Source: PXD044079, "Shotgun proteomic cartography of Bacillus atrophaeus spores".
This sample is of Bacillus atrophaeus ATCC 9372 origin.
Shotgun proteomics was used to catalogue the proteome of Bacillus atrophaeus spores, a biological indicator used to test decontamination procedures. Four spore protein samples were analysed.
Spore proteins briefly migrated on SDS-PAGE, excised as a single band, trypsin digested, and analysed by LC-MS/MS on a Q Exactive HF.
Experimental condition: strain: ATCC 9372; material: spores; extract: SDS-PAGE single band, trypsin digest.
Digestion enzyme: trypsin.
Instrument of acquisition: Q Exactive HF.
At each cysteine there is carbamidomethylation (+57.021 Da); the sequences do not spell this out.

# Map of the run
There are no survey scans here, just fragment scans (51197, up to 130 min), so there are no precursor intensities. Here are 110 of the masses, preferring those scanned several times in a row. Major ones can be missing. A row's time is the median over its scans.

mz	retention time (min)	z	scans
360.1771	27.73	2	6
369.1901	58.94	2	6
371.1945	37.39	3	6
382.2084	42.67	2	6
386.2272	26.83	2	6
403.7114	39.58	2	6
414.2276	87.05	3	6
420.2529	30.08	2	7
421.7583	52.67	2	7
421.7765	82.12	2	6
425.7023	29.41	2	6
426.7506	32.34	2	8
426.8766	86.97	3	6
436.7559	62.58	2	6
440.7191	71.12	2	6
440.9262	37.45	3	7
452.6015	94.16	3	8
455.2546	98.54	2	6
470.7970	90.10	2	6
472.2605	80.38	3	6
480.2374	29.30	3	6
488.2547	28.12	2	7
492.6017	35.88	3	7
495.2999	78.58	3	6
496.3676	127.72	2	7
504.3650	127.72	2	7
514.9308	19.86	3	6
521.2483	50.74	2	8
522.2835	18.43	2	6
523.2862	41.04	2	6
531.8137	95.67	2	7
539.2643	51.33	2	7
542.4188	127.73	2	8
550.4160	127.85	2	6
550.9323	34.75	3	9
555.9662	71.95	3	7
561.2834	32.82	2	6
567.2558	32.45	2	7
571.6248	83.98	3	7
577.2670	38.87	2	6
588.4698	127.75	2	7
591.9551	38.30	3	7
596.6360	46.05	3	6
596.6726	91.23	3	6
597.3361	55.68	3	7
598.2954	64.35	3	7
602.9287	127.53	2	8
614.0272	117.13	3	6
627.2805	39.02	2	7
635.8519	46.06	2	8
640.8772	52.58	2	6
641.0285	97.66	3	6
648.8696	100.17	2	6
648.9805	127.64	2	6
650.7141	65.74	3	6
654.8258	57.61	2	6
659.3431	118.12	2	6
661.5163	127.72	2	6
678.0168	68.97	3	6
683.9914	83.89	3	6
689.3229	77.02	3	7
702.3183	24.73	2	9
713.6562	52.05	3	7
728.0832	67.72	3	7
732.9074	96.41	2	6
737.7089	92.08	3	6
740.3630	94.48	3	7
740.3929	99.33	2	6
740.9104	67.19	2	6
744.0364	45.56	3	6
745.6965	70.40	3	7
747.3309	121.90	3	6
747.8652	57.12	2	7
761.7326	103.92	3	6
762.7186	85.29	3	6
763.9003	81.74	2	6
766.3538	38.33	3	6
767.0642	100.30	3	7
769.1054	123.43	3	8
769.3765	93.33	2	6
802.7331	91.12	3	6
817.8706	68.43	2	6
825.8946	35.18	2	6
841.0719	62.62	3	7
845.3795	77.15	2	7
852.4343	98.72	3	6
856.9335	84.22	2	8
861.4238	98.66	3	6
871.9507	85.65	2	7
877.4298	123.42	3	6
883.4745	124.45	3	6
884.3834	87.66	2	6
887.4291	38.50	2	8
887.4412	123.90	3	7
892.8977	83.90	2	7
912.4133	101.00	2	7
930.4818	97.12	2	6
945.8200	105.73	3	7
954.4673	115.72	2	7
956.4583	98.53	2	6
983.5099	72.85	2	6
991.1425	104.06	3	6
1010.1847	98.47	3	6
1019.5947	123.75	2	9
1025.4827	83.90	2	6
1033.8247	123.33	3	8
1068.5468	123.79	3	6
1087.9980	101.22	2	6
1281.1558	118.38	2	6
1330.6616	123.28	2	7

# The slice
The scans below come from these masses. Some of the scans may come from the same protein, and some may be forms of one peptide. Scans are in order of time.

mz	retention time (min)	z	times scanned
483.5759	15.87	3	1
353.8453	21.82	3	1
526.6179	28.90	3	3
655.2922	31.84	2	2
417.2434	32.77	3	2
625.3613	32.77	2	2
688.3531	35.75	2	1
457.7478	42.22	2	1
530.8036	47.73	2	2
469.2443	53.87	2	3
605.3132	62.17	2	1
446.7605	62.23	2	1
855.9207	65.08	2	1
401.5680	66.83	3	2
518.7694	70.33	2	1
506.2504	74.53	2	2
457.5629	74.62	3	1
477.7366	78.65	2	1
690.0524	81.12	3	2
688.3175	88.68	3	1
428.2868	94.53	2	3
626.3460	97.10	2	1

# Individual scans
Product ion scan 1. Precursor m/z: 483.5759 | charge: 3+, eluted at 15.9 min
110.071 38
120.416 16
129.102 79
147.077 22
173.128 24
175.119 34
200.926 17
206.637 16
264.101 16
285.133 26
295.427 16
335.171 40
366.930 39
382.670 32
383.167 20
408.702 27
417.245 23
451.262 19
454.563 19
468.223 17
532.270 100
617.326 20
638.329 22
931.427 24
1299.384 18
Fragment annotation: 175.119 is y1, 417.245 is y3, 532.270 is y4, 335.171 is y5 2+, 408.702 is y6 2+, 931.427 is y7, 454.563 is y11 3+, 147.077 is a2, 285.133 is FH internal, 110.071 is immonium H
Candidate sequences:
1. SSSKKDFHDIER [99%]
Protein: Short chain dehydrogenase (BATR1942_13765, A0ABM5M0I0)

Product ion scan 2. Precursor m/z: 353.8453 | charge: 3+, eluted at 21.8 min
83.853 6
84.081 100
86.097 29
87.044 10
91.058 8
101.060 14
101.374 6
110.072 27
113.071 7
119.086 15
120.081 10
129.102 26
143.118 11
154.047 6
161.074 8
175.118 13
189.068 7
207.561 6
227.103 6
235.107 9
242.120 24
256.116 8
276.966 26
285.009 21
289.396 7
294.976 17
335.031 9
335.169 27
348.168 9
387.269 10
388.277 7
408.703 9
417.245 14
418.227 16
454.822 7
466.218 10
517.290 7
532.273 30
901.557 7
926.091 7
Relative to scan 1, the neutral mass is about 389.19 Da lighter. Recurring here: that scan's y1, y3, y4, y5 2+ and y6 2+.
Fragment annotation: 175.118 is y1, 417.245 is y3, 532.273 is y4, 335.169 is y5 2+, 408.703 is y6 2+, 466.218 is y7 2+, 227.103 is b2-NH3, 256.116 is b4-NH3 2+, 348.168 is parent-NH3 3+, 84.081 is immonium K-NH3, 86.097 is immonium L/I, 110.072 is immonium H, 120.081 is immonium F
Candidate sequences:
1. KDFHDIER [99%]
Protein: Short chain dehydrogenase (BATR1942_13765, A0ABM5M0I0)

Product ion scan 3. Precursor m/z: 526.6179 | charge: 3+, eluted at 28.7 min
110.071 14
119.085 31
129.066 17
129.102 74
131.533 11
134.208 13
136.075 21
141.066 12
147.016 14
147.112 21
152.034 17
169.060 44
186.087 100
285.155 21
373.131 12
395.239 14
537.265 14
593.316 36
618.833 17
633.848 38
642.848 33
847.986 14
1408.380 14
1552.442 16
Fragment annotation: none
Candidate sequences: unassigned

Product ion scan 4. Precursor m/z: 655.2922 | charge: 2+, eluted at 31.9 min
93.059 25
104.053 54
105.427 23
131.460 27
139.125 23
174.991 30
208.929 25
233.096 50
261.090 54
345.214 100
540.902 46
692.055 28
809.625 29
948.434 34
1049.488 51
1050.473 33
Fragment annotation: 345.214 is y3, 948.434 is y8, 1049.488 is y9, 261.090 is b2, 233.096 is a2, 104.053 is immonium M
Candidate sequences:
1. METNEQTMPTK [90%]
Protein: Valine--tRNA ligase (valS, A0ABN3ZE92)

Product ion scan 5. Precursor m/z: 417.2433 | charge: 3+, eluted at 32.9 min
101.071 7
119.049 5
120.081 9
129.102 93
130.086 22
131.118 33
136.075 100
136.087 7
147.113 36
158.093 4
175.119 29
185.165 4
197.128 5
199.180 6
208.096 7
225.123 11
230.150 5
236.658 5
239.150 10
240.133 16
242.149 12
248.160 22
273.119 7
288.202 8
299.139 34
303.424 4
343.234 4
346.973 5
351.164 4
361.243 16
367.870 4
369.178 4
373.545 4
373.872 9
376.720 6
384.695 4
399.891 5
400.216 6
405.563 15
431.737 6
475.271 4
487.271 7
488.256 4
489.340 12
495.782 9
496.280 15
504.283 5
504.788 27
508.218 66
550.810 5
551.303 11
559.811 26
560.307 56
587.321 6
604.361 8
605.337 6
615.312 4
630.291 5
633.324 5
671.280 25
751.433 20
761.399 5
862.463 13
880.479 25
Fragment annotation: 147.113 is y1, 248.160 is y2, 361.243 is y3, 489.340 is y4, 604.361 is y5, 751.433 is y6, 880.479 is y7, 504.788 is y8 2+, 242.149 is b2, 129.102 is y1-H2O, 130.086 is y1-NH3, 230.150 is y2-H2O, 343.234 is y3-H2O, 236.658 is y4-NH3 2+, 862.463 is y7-H2O, 431.737 is y7-H2O 2+, 495.782 is y8-H2O 2+, 496.280 is y8-NH3 2+, 559.811 is y9-H2O 2+, 560.307 is y9-NH3 2+, 225.123 is b2-NH3, 504.283 is FDKL internal, 101.071 is immonium Q, 120.081 is immonium F
Candidate sequences:
1. LQKEFDKLTK [99%]
Protein: Valine--tRNA ligase (valS, A0ABN3ZE92)

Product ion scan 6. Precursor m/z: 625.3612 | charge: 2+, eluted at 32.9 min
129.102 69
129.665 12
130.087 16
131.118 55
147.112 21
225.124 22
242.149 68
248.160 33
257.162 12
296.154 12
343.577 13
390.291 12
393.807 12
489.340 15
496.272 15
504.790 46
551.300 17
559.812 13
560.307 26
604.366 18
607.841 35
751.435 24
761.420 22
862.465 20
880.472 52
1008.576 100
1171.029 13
Same neutral mass as scan 5, in a different charge state and at about the same time. Shared peaks include that scan's b2, y1, y2, y4, y5, y6, y7 and y8 2+.
Fragment annotation: 147.112 is y1, 248.160 is y2, 489.340 is y4, 604.366 is y5, 751.435 is y6, 880.472 is y7, 1008.576 is y8, 504.790 is y8 2+, 242.149 is b2, 129.102 is y1-H2O, 130.087 is y1-NH3, 862.465 is y7-H2O, 496.272 is y8-NH3 2+, 559.812 is y9-H2O 2+, 560.307 is y9-NH3 2+, 225.124 is b2-NH3, 257.162 is QK internal
Candidate sequences:
1. LQKEFDKLTK [99%]
Protein: Valine--tRNA ligase (valS, A0ABN3ZE92)

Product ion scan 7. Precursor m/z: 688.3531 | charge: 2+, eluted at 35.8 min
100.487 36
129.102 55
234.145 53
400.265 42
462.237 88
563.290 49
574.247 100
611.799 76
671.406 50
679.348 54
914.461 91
Fragment annotation: 234.145 is y2, 462.237 is y4, 563.290 is y5, 914.461 is b8, 129.102 is y1-H2O, 679.348 is parent-H2O 2+
Candidate sequences:
1. NIRSEVNTPMSK [90%]
Protein: Valine--tRNA ligase (valS, A0ABN3ZE92)

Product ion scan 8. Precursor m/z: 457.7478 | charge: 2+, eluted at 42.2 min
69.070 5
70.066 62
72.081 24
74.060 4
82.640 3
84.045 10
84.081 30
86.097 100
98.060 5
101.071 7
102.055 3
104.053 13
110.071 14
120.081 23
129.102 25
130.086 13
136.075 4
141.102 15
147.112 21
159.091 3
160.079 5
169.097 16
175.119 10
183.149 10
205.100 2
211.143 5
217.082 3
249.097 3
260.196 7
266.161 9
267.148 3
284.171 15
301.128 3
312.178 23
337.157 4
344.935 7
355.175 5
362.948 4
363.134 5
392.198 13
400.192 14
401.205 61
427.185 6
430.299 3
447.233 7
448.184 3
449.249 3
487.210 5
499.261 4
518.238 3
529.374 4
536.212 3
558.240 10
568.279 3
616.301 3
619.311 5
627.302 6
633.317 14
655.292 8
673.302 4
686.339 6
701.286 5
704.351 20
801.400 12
Fragment annotation: 147.112 is y1, 284.171 is y2, 447.233 is y3, 633.317 is y4, 704.351 is y5, 801.400 is y6, 401.205 is y6 2+, 211.143 is b2, 129.102 is y1-H2O, 130.086 is y1-NH3, 266.161 is y2-H2O, 183.149 is a2, 141.102 is PA-CO internal, 169.097 is PA internal, 301.128 is YH internal, 355.175 is PAW internal, 487.210 is WYH internal, 518.238 is PAWY internal, 558.240 is AWYH internal, 655.292 is PAWYH internal, 70.066 is immonium P, 84.081 is immonium K-NH3, 86.097 is immonium L/I, 110.071 is immonium H, 136.075 is immonium Y, 159.091 is immonium W
Candidate sequences:
1. IPAWYHK [99%]
Protein: Valine--tRNA ligase (valS, A0ABN3ZE92)

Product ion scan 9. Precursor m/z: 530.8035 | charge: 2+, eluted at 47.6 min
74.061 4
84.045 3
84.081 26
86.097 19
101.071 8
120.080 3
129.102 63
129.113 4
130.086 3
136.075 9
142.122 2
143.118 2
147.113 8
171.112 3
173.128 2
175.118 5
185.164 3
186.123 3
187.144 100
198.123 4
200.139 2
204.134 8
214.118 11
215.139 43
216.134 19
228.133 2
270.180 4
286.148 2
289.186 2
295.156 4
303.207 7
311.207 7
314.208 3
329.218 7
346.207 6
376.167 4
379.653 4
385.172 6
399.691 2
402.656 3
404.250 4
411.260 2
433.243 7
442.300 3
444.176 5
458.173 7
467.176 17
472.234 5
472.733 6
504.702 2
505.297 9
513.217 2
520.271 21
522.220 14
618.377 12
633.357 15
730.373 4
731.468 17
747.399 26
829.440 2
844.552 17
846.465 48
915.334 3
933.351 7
Fragment annotation: 147.113 is y1, 289.186 is y3, 346.207 is y4, 433.243 is y5, 520.271 is y6, 633.357 is y7, 747.399 is y8, 846.465 is y9, 215.139 is b2, 314.208 is b3, 129.102 is y1-H2O, 130.086 is y1-NH3, 200.139 is y2-H2O, 730.373 is y8-NH3, 829.440 is y9-NH3, 74.061 is a1, 187.144 is a2, 186.123 is VN-CO internal, 214.118 is VN internal, 228.133 is NI internal, 84.081 is immonium K-NH3, 86.097 is immonium L/I
Candidate sequences:
1. TIVNISSGAAK [99%]
Protein: Short chain dehydrogenase (BATR1942_13765, A0ABM5M0I0)
Likely also present: SKLLITTVGK [z=2] - 204.134 is y2, 216.134 is b2, 329.218 is b3, 404.250 is y4, 442.300 is b4, 505.297 is y5, 618.377 is y6, 731.468 is y7, 844.552 is y8

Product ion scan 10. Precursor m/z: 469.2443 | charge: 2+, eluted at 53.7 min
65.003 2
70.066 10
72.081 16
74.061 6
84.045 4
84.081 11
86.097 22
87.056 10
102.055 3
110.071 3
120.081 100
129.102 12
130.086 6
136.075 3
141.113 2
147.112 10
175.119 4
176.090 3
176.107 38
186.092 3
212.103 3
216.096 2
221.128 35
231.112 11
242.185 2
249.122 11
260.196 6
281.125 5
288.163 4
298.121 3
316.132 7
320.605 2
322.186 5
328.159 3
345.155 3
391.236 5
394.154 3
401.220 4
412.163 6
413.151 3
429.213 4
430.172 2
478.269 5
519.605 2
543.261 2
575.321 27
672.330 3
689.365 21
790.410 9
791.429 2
Fragment annotation: 147.112 is y1, 260.196 is y2, 391.236 is y3, 478.269 is y4, 575.321 is y5, 288.163 is y5 2+, 689.365 is y6, 790.410 is y7, 249.122 is b2, 129.102 is y1-H2O, 130.086 is y1-NH3, 242.185 is y2-H2O, 672.330 is y6-NH3, 231.112 is b2-H2O, 345.155 is b3-H2O, 221.128 is a2, 212.103 is NP internal, 216.096 is TN internal, 298.121 is PSM-H2O internal, 316.132 is PSM internal, 429.213 is PSML internal, 430.172 is NPSM internal, 70.066 is immonium P, 74.061 is immonium T, 84.081 is immonium K-NH3, 86.097 is immonium L/I, 87.056 is immonium N, 120.081 is immonium F
Candidate sequences:
1. FTNPSMLK [99%]
Protein: Valine--tRNA ligase (valS, A0ABN3ZE92)

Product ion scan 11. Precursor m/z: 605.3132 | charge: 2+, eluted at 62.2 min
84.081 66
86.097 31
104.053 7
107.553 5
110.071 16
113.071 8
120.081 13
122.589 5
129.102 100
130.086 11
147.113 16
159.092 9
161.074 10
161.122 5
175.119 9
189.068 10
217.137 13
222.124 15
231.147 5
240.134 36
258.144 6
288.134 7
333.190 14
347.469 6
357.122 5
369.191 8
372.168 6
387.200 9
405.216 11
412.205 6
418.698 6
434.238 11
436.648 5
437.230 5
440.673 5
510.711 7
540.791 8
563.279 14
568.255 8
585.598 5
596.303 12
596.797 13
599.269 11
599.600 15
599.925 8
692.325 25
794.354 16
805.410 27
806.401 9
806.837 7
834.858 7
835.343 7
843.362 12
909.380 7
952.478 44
Fragment annotation: 147.113 is y1, 333.190 is y2, 434.238 is y3, 563.279 is y4, 692.325 is y5, 805.410 is y6, 952.478 is y7, 540.791 is y8 2+, 258.144 is b2, 405.216 is b3, 129.102 is y1-H2O, 130.086 is y1-NH3, 240.134 is b2-H2O, 387.200 is b3-H2O, 596.303 is parent-H2O 2+, 596.797 is parent-NH3 2+, 288.134 is TW internal, 84.081 is immonium K-NH3, 86.097 is immonium L/I, 120.081 is immonium F, 159.092 is immonium W
Candidate sequences:
1. EKFLEETWK [99%]
Protein: Valine--tRNA ligase (valS, A0ABN3ZE92)

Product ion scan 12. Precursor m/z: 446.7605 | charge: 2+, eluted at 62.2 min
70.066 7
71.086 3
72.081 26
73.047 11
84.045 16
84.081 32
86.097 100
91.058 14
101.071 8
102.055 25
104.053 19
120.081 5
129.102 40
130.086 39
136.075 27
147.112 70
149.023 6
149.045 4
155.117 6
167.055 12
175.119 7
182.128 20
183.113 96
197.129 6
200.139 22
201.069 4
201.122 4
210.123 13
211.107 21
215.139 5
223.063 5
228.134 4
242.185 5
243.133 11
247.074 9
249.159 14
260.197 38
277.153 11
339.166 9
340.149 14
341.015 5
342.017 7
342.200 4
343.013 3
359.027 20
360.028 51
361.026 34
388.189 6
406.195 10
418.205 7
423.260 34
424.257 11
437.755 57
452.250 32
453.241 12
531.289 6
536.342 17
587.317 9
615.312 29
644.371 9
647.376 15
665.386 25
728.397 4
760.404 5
Fragment annotation: 147.112 is y1, 260.197 is y2, 423.260 is y3, 536.342 is y4, 665.386 is y5, 228.134 is b2, 129.102 is y1-H2O, 130.086 is y1-NH3, 242.185 is y2-H2O, 647.376 is y5-H2O, 210.123 is b2-H2O, 211.107 is b2-NH3, 339.166 is b3-H2O, 340.149 is b3-NH3, 452.250 is b4-H2O, 615.312 is b5-H2O, 728.397 is b6-H2O, 101.071 is a1, 200.139 is a2, 437.755 is parent-H2O 2+, 215.139 is EL-CO internal, 243.133 is EL internal, 249.159 is LY-CO internal, 277.153 is LY internal, 342.200 is VEL internal, 388.189 is ELY-H2O internal, 406.195 is ELY internal, 72.081 is immonium V, 84.045 is immonium E-H2O, 84.081 is immonium K-NH3, 86.097 is immonium L/I, 102.055 is immonium E, 136.075 is immonium Y
Candidate sequences:
1. QVELYIK [99%]
Protein: Valine--tRNA ligase (valS, A0ABN3ZE92)

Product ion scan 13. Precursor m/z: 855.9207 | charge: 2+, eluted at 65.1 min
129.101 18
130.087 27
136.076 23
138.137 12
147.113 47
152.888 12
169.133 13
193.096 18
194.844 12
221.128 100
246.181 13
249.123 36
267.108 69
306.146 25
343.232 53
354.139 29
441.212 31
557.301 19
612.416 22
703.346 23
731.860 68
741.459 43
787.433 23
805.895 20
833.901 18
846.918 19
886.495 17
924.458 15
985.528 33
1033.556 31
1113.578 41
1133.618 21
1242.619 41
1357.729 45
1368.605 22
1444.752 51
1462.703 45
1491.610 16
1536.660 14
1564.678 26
Fragment annotation: 147.113 is y1, 246.181 is y2, 343.232 is y3, 612.416 is y5, 741.459 is y6, 985.528 is y8, 1113.578 is y9, 557.301 is y9 2+, 1242.619 is y10, 703.346 is y11 2+, 1462.703 is y12, 731.860 is y12 2+, 249.123 is b2, 306.146 is b3, 1368.605 is b11, 129.101 is y1-H2O, 130.087 is y1-NH3, 221.128 is a2, 846.918 is parent-H2O 2+, 136.076 is immonium Y
Candidate sequences:
1. TFGYEQEDERLPVK [99%]
Protein: Short chain dehydrogenase (BATR1942_13765, A0ABM5M0I0)

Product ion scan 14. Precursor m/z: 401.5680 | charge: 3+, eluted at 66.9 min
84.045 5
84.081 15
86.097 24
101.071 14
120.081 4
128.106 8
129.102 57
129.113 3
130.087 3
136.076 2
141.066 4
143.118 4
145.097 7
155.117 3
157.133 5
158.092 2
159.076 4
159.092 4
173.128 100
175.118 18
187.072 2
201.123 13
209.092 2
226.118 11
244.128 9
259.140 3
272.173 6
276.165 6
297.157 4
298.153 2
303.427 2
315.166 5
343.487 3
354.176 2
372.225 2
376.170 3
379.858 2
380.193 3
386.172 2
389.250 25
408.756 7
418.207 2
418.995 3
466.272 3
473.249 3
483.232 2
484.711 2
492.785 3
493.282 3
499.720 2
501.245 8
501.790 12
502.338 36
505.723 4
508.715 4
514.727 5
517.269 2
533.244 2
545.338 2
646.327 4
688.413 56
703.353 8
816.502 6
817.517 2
Fragment annotation: 175.118 is y1, 276.165 is y2, 389.250 is y3, 502.338 is y4, 688.413 is y5, 816.502 is y6, 408.756 is y6 2+, 466.272 is y7 2+, 501.790 is y8 2+, 201.123 is b2, 158.092 is y1-NH3, 259.140 is y2-NH3, 372.225 is y3-NH3, 492.785 is y8-H2O 2+, 493.282 is y8-NH3 2+, 173.128 is a2, 159.076 is AD-CO internal, 187.072 is AD internal, 244.128 is DK internal, 315.166 is ADK internal, 501.245 is ADKW internal, 84.081 is immonium K-NH3, 86.097 is immonium L/I, 129.113 is immonium R, 159.092 is immonium W
Candidate sequences:
1. TVADKWILTR [99%]
Protein: Valine--tRNA ligase (valS, A0ABN3ZE92)

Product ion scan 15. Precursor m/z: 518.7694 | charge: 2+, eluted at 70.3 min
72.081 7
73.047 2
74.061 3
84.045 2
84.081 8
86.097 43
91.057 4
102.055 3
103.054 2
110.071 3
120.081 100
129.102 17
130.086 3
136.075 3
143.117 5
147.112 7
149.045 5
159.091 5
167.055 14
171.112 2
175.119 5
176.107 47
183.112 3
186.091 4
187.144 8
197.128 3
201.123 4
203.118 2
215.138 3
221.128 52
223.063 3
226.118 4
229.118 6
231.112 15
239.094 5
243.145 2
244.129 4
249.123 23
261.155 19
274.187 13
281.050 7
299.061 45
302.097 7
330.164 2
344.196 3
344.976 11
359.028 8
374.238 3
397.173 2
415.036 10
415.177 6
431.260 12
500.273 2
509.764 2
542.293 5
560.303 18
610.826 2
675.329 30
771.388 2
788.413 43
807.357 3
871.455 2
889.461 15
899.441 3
Fragment annotation: 147.112 is y1, 261.155 is y2, 374.238 is y3, 431.260 is y4, 560.303 is y5, 675.329 is y6, 788.413 is y7, 889.461 is y8, 249.123 is b2, 129.102 is y1-H2O, 130.086 is y1-NH3, 243.145 is y2-H2O, 244.129 is y2-NH3, 542.293 is y5-H2O, 771.388 is y7-NH3, 871.455 is y8-H2O, 231.112 is b2-H2O, 344.196 is b3-H2O, 221.128 is a2, 509.764 is parent-H2O 2+, 143.117 is GL-CO internal, 171.112 is GL internal, 187.144 is TL-CO internal, 197.128 is TL-H2O internal, 201.123 is LD-CO internal, 215.138 is TL internal, 229.118 is LD internal, 302.097 is DEG internal, 330.164 is TLD internal, 74.061 is immonium T, 84.045 is immonium E-H2O, 84.081 is immonium K-NH3, 86.097 is immonium L/I, 102.055 is immonium E, 120.081 is immonium F
Candidate sequences:
1. FTLDEGLNK [99%]
Protein: Valine--tRNA ligase (valS, A0ABN3ZE92)

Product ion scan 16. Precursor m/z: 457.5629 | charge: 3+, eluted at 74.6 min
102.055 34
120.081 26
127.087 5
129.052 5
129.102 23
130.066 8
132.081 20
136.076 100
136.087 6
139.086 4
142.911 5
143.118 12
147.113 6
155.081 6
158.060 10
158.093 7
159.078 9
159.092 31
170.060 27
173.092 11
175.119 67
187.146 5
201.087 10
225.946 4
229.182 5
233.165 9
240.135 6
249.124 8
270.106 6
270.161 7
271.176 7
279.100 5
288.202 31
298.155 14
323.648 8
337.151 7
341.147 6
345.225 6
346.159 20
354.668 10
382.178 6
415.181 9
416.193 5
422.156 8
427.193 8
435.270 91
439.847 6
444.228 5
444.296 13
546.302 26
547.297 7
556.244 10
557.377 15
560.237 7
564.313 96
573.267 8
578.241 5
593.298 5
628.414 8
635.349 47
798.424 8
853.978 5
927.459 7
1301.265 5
Fragment annotation: 175.119 is y1, 288.202 is y2, 435.270 is y3, 564.313 is y4, 635.349 is y5, 798.424 is y6, 927.459 is y7, 158.093 is b2 2+, 444.228 is b3, 573.267 is b4, 271.176 is y2-NH3, 546.302 is y4-H2O, 298.155 is b2-NH3, 427.193 is b3-NH3, 556.244 is b4-NH3, 173.092 is AE-CO internal, 201.087 is AE internal, 422.156 is EEY internal, 102.055 is immonium E, 120.081 is immonium F, 136.076 is immonium Y, 159.092 is immonium W
Candidate sequences:
1. WKEEYAEFIR [99%]
Protein: Valine--tRNA ligase (valS, A0ABN3ZE92)

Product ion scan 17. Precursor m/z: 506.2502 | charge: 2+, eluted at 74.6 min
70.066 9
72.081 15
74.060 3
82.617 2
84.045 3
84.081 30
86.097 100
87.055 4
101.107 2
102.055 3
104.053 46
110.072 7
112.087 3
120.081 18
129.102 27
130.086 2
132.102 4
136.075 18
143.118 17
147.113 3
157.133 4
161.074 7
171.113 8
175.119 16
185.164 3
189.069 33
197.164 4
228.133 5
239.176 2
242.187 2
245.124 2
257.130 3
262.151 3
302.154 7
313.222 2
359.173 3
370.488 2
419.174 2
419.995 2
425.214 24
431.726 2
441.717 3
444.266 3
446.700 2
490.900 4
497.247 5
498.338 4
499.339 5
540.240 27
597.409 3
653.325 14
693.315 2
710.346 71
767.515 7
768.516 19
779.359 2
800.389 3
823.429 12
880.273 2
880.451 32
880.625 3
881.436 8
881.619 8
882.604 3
Fragment annotation: 175.119 is y1, 262.151 is y2, 425.214 is y3, 540.240 is y4, 653.325 is y5, 710.346 is y6, 823.429 is y7, 880.451 is y8, 189.069 is b2, 302.154 is b3, 359.173 is b4, 245.124 is y2-NH3, 693.315 is y6-NH3, 431.726 is y8-H2O 2+, 161.074 is a2, 497.247 is parent-H2O 2+, 143.118 is GL-CO internal, 171.113 is GL internal, 228.133 is GLG internal, 86.097 is immonium L/I, 104.053 is immonium M, 112.087 is immonium R-NH3, 136.075 is immonium Y
Candidate sequences:
1. MGLGLDYSR [99%]
Protein: Valine--tRNA ligase (valS, A0ABN3ZE92)

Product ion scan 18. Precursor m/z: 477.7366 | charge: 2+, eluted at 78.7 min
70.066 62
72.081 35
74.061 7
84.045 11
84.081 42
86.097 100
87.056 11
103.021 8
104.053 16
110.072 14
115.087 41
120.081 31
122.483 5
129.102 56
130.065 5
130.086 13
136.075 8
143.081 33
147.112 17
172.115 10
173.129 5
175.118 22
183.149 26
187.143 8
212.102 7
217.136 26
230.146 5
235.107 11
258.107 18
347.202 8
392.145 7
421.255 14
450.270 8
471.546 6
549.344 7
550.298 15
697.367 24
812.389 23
Fragment annotation: 175.118 is y1, 421.255 is y3, 550.298 is y4, 697.367 is y5, 812.389 is y6, 143.081 is b2, 258.107 is b3, 115.087 is a2, 392.145 is DFE internal, 72.081 is immonium V, 84.045 is immonium E-H2O, 120.081 is immonium F
Candidate sequences:
1. AADFEVFR [99%]
Protein: Metallophosphoesterase (BATR1942_04795, A0ABM5LVQ3)

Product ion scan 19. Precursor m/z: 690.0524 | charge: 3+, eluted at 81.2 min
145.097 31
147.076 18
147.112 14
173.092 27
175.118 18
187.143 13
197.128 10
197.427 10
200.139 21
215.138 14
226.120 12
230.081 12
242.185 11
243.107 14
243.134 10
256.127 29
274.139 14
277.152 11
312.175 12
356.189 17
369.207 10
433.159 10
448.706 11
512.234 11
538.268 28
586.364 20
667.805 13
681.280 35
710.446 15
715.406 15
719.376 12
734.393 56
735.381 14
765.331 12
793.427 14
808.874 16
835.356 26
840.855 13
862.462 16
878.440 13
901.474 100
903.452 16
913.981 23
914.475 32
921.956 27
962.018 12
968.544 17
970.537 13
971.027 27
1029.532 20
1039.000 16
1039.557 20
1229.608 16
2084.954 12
Fragment annotation: none
Candidate sequences: unidentified

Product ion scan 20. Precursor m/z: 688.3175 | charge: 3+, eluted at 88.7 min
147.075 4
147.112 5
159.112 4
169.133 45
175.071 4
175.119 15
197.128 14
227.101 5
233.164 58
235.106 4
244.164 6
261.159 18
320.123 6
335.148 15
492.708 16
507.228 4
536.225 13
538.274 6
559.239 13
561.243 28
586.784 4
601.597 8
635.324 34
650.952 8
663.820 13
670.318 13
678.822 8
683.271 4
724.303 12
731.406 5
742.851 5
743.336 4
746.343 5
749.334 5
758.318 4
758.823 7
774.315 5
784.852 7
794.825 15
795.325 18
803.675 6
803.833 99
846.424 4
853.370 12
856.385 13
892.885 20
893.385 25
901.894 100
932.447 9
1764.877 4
Fragment annotation: none
Candidate sequences: none found

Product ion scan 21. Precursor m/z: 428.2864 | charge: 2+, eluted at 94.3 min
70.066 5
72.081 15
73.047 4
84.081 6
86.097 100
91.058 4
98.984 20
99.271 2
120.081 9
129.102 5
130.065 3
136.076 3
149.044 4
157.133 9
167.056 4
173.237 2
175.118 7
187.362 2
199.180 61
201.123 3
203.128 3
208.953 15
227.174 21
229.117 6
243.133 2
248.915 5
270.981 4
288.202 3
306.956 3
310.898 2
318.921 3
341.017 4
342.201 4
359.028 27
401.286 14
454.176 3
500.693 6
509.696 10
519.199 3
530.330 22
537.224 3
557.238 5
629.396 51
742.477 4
Fragment annotation: 175.118 is y1, 288.202 is y2, 401.286 is y3, 530.330 is y4, 629.396 is y5, 742.477 is y6, 227.174 is b2, 199.180 is a2, 201.123 is VE-CO internal, 229.117 is VE internal, 243.133 is EL internal, 342.201 is LVE internal, 72.081 is immonium V, 86.097 is immonium L/I
Candidate sequences:
1. LLVELIR [99%]
Protein: Valine--tRNA ligase (valS, A0ABN3ZE92)

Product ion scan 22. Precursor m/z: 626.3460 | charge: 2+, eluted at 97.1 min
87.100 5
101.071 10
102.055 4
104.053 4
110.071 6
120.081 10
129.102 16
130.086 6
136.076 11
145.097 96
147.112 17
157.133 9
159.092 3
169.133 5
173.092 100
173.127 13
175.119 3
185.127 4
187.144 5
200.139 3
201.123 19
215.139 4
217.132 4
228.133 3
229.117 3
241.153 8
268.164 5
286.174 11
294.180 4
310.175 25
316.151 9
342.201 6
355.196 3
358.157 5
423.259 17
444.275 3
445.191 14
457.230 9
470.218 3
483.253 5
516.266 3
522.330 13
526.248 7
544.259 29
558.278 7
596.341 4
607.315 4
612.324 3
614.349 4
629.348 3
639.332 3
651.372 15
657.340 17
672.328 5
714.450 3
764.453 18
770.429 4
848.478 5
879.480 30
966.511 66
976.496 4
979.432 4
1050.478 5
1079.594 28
Fragment annotation: 147.112 is y1, 310.175 is y2, 423.259 is y3, 522.330 is y4, 651.372 is y5, 764.453 is y6, 879.480 is y7, 966.511 is y8, 1079.594 is y9, 173.092 is b2, 286.174 is b3, 129.102 is y1-H2O, 130.086 is y1-NH3, 268.164 is b3-H2O, 355.196 is b4-H2O, 470.218 is b5-H2O, 145.097 is a2, 157.133 is AL-CO internal, 173.127 is LS-CO internal, 185.127 is AL internal, 201.123 is LS internal, 229.117 is DI internal, 316.151 is LSD internal, 342.201 is IEV internal, 358.157 is DIE internal, 445.191 is SDIE internal, 457.230 is DIEV internal, 102.055 is immonium E, 136.076 is immonium Y
Candidate sequences:
1. TALSDIEVIYK [99%]
Protein: Valine--tRNA ligase (valS, A0ABN3ZE92)

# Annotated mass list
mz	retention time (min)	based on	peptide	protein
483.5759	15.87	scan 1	SSSKKDFHDIER	Short chain dehydrogenase (A0ABM5M0I0)
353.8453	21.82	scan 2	KDFHDIER	Short chain dehydrogenase (A0ABM5M0I0)
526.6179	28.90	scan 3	unassigned	-
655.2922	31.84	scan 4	METNEQTMPTK	valS
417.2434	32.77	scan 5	LQKEFDKLTK	valS
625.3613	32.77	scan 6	LQKEFDKLTK	valS
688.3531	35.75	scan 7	NIRSEVNTPMSK	valS
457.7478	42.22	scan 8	IPAWYHK	valS
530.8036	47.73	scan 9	TIVNISSGAAK	Short chain dehydrogenase (A0ABM5M0I0)
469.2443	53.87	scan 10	FTNPSMLK	valS
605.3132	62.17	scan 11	EKFLEETWK	valS
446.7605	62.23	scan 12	QVELYIK	valS
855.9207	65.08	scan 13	TFGYEQEDERLPVK	Short chain dehydrogenase (A0ABM5M0I0)
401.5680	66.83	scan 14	TVADKWILTR	valS
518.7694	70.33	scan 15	FTLDEGLNK	valS
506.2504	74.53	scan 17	MGLGLDYSR	valS
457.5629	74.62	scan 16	WKEEYAEFIR	valS
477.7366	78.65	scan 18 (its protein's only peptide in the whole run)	AADFEVFR	Metallophosphoesterase (A0ABM5LVQ3) (rests on one peptide)
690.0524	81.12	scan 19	unassigned	-
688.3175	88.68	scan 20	unassigned	-
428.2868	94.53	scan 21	LLVELIR	valS
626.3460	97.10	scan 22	TALSDIEVIYK	valS

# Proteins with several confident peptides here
- Scans 1, 2, 9 and 13: 4 peptides of Short chain dehydrogenase (BATR1942_13765, A0ABM5M0I0). These scans cover residues 128-138, 160-173 and 192-203 of its 243 residues.
- Scans 4, 5, 6, 7, 8, 10, 11, 12, 14, 15, 16, 17, 21 and 22: 13 peptides of Valine--tRNA ligase (valS, A0ABN3ZE92). These scans cover residues 1-11, 114-132, 138-146, 149-157, 187-197, 418-424, 605-614, 729-735, 739-757, 777-784 and 822-831 of its 880 residues.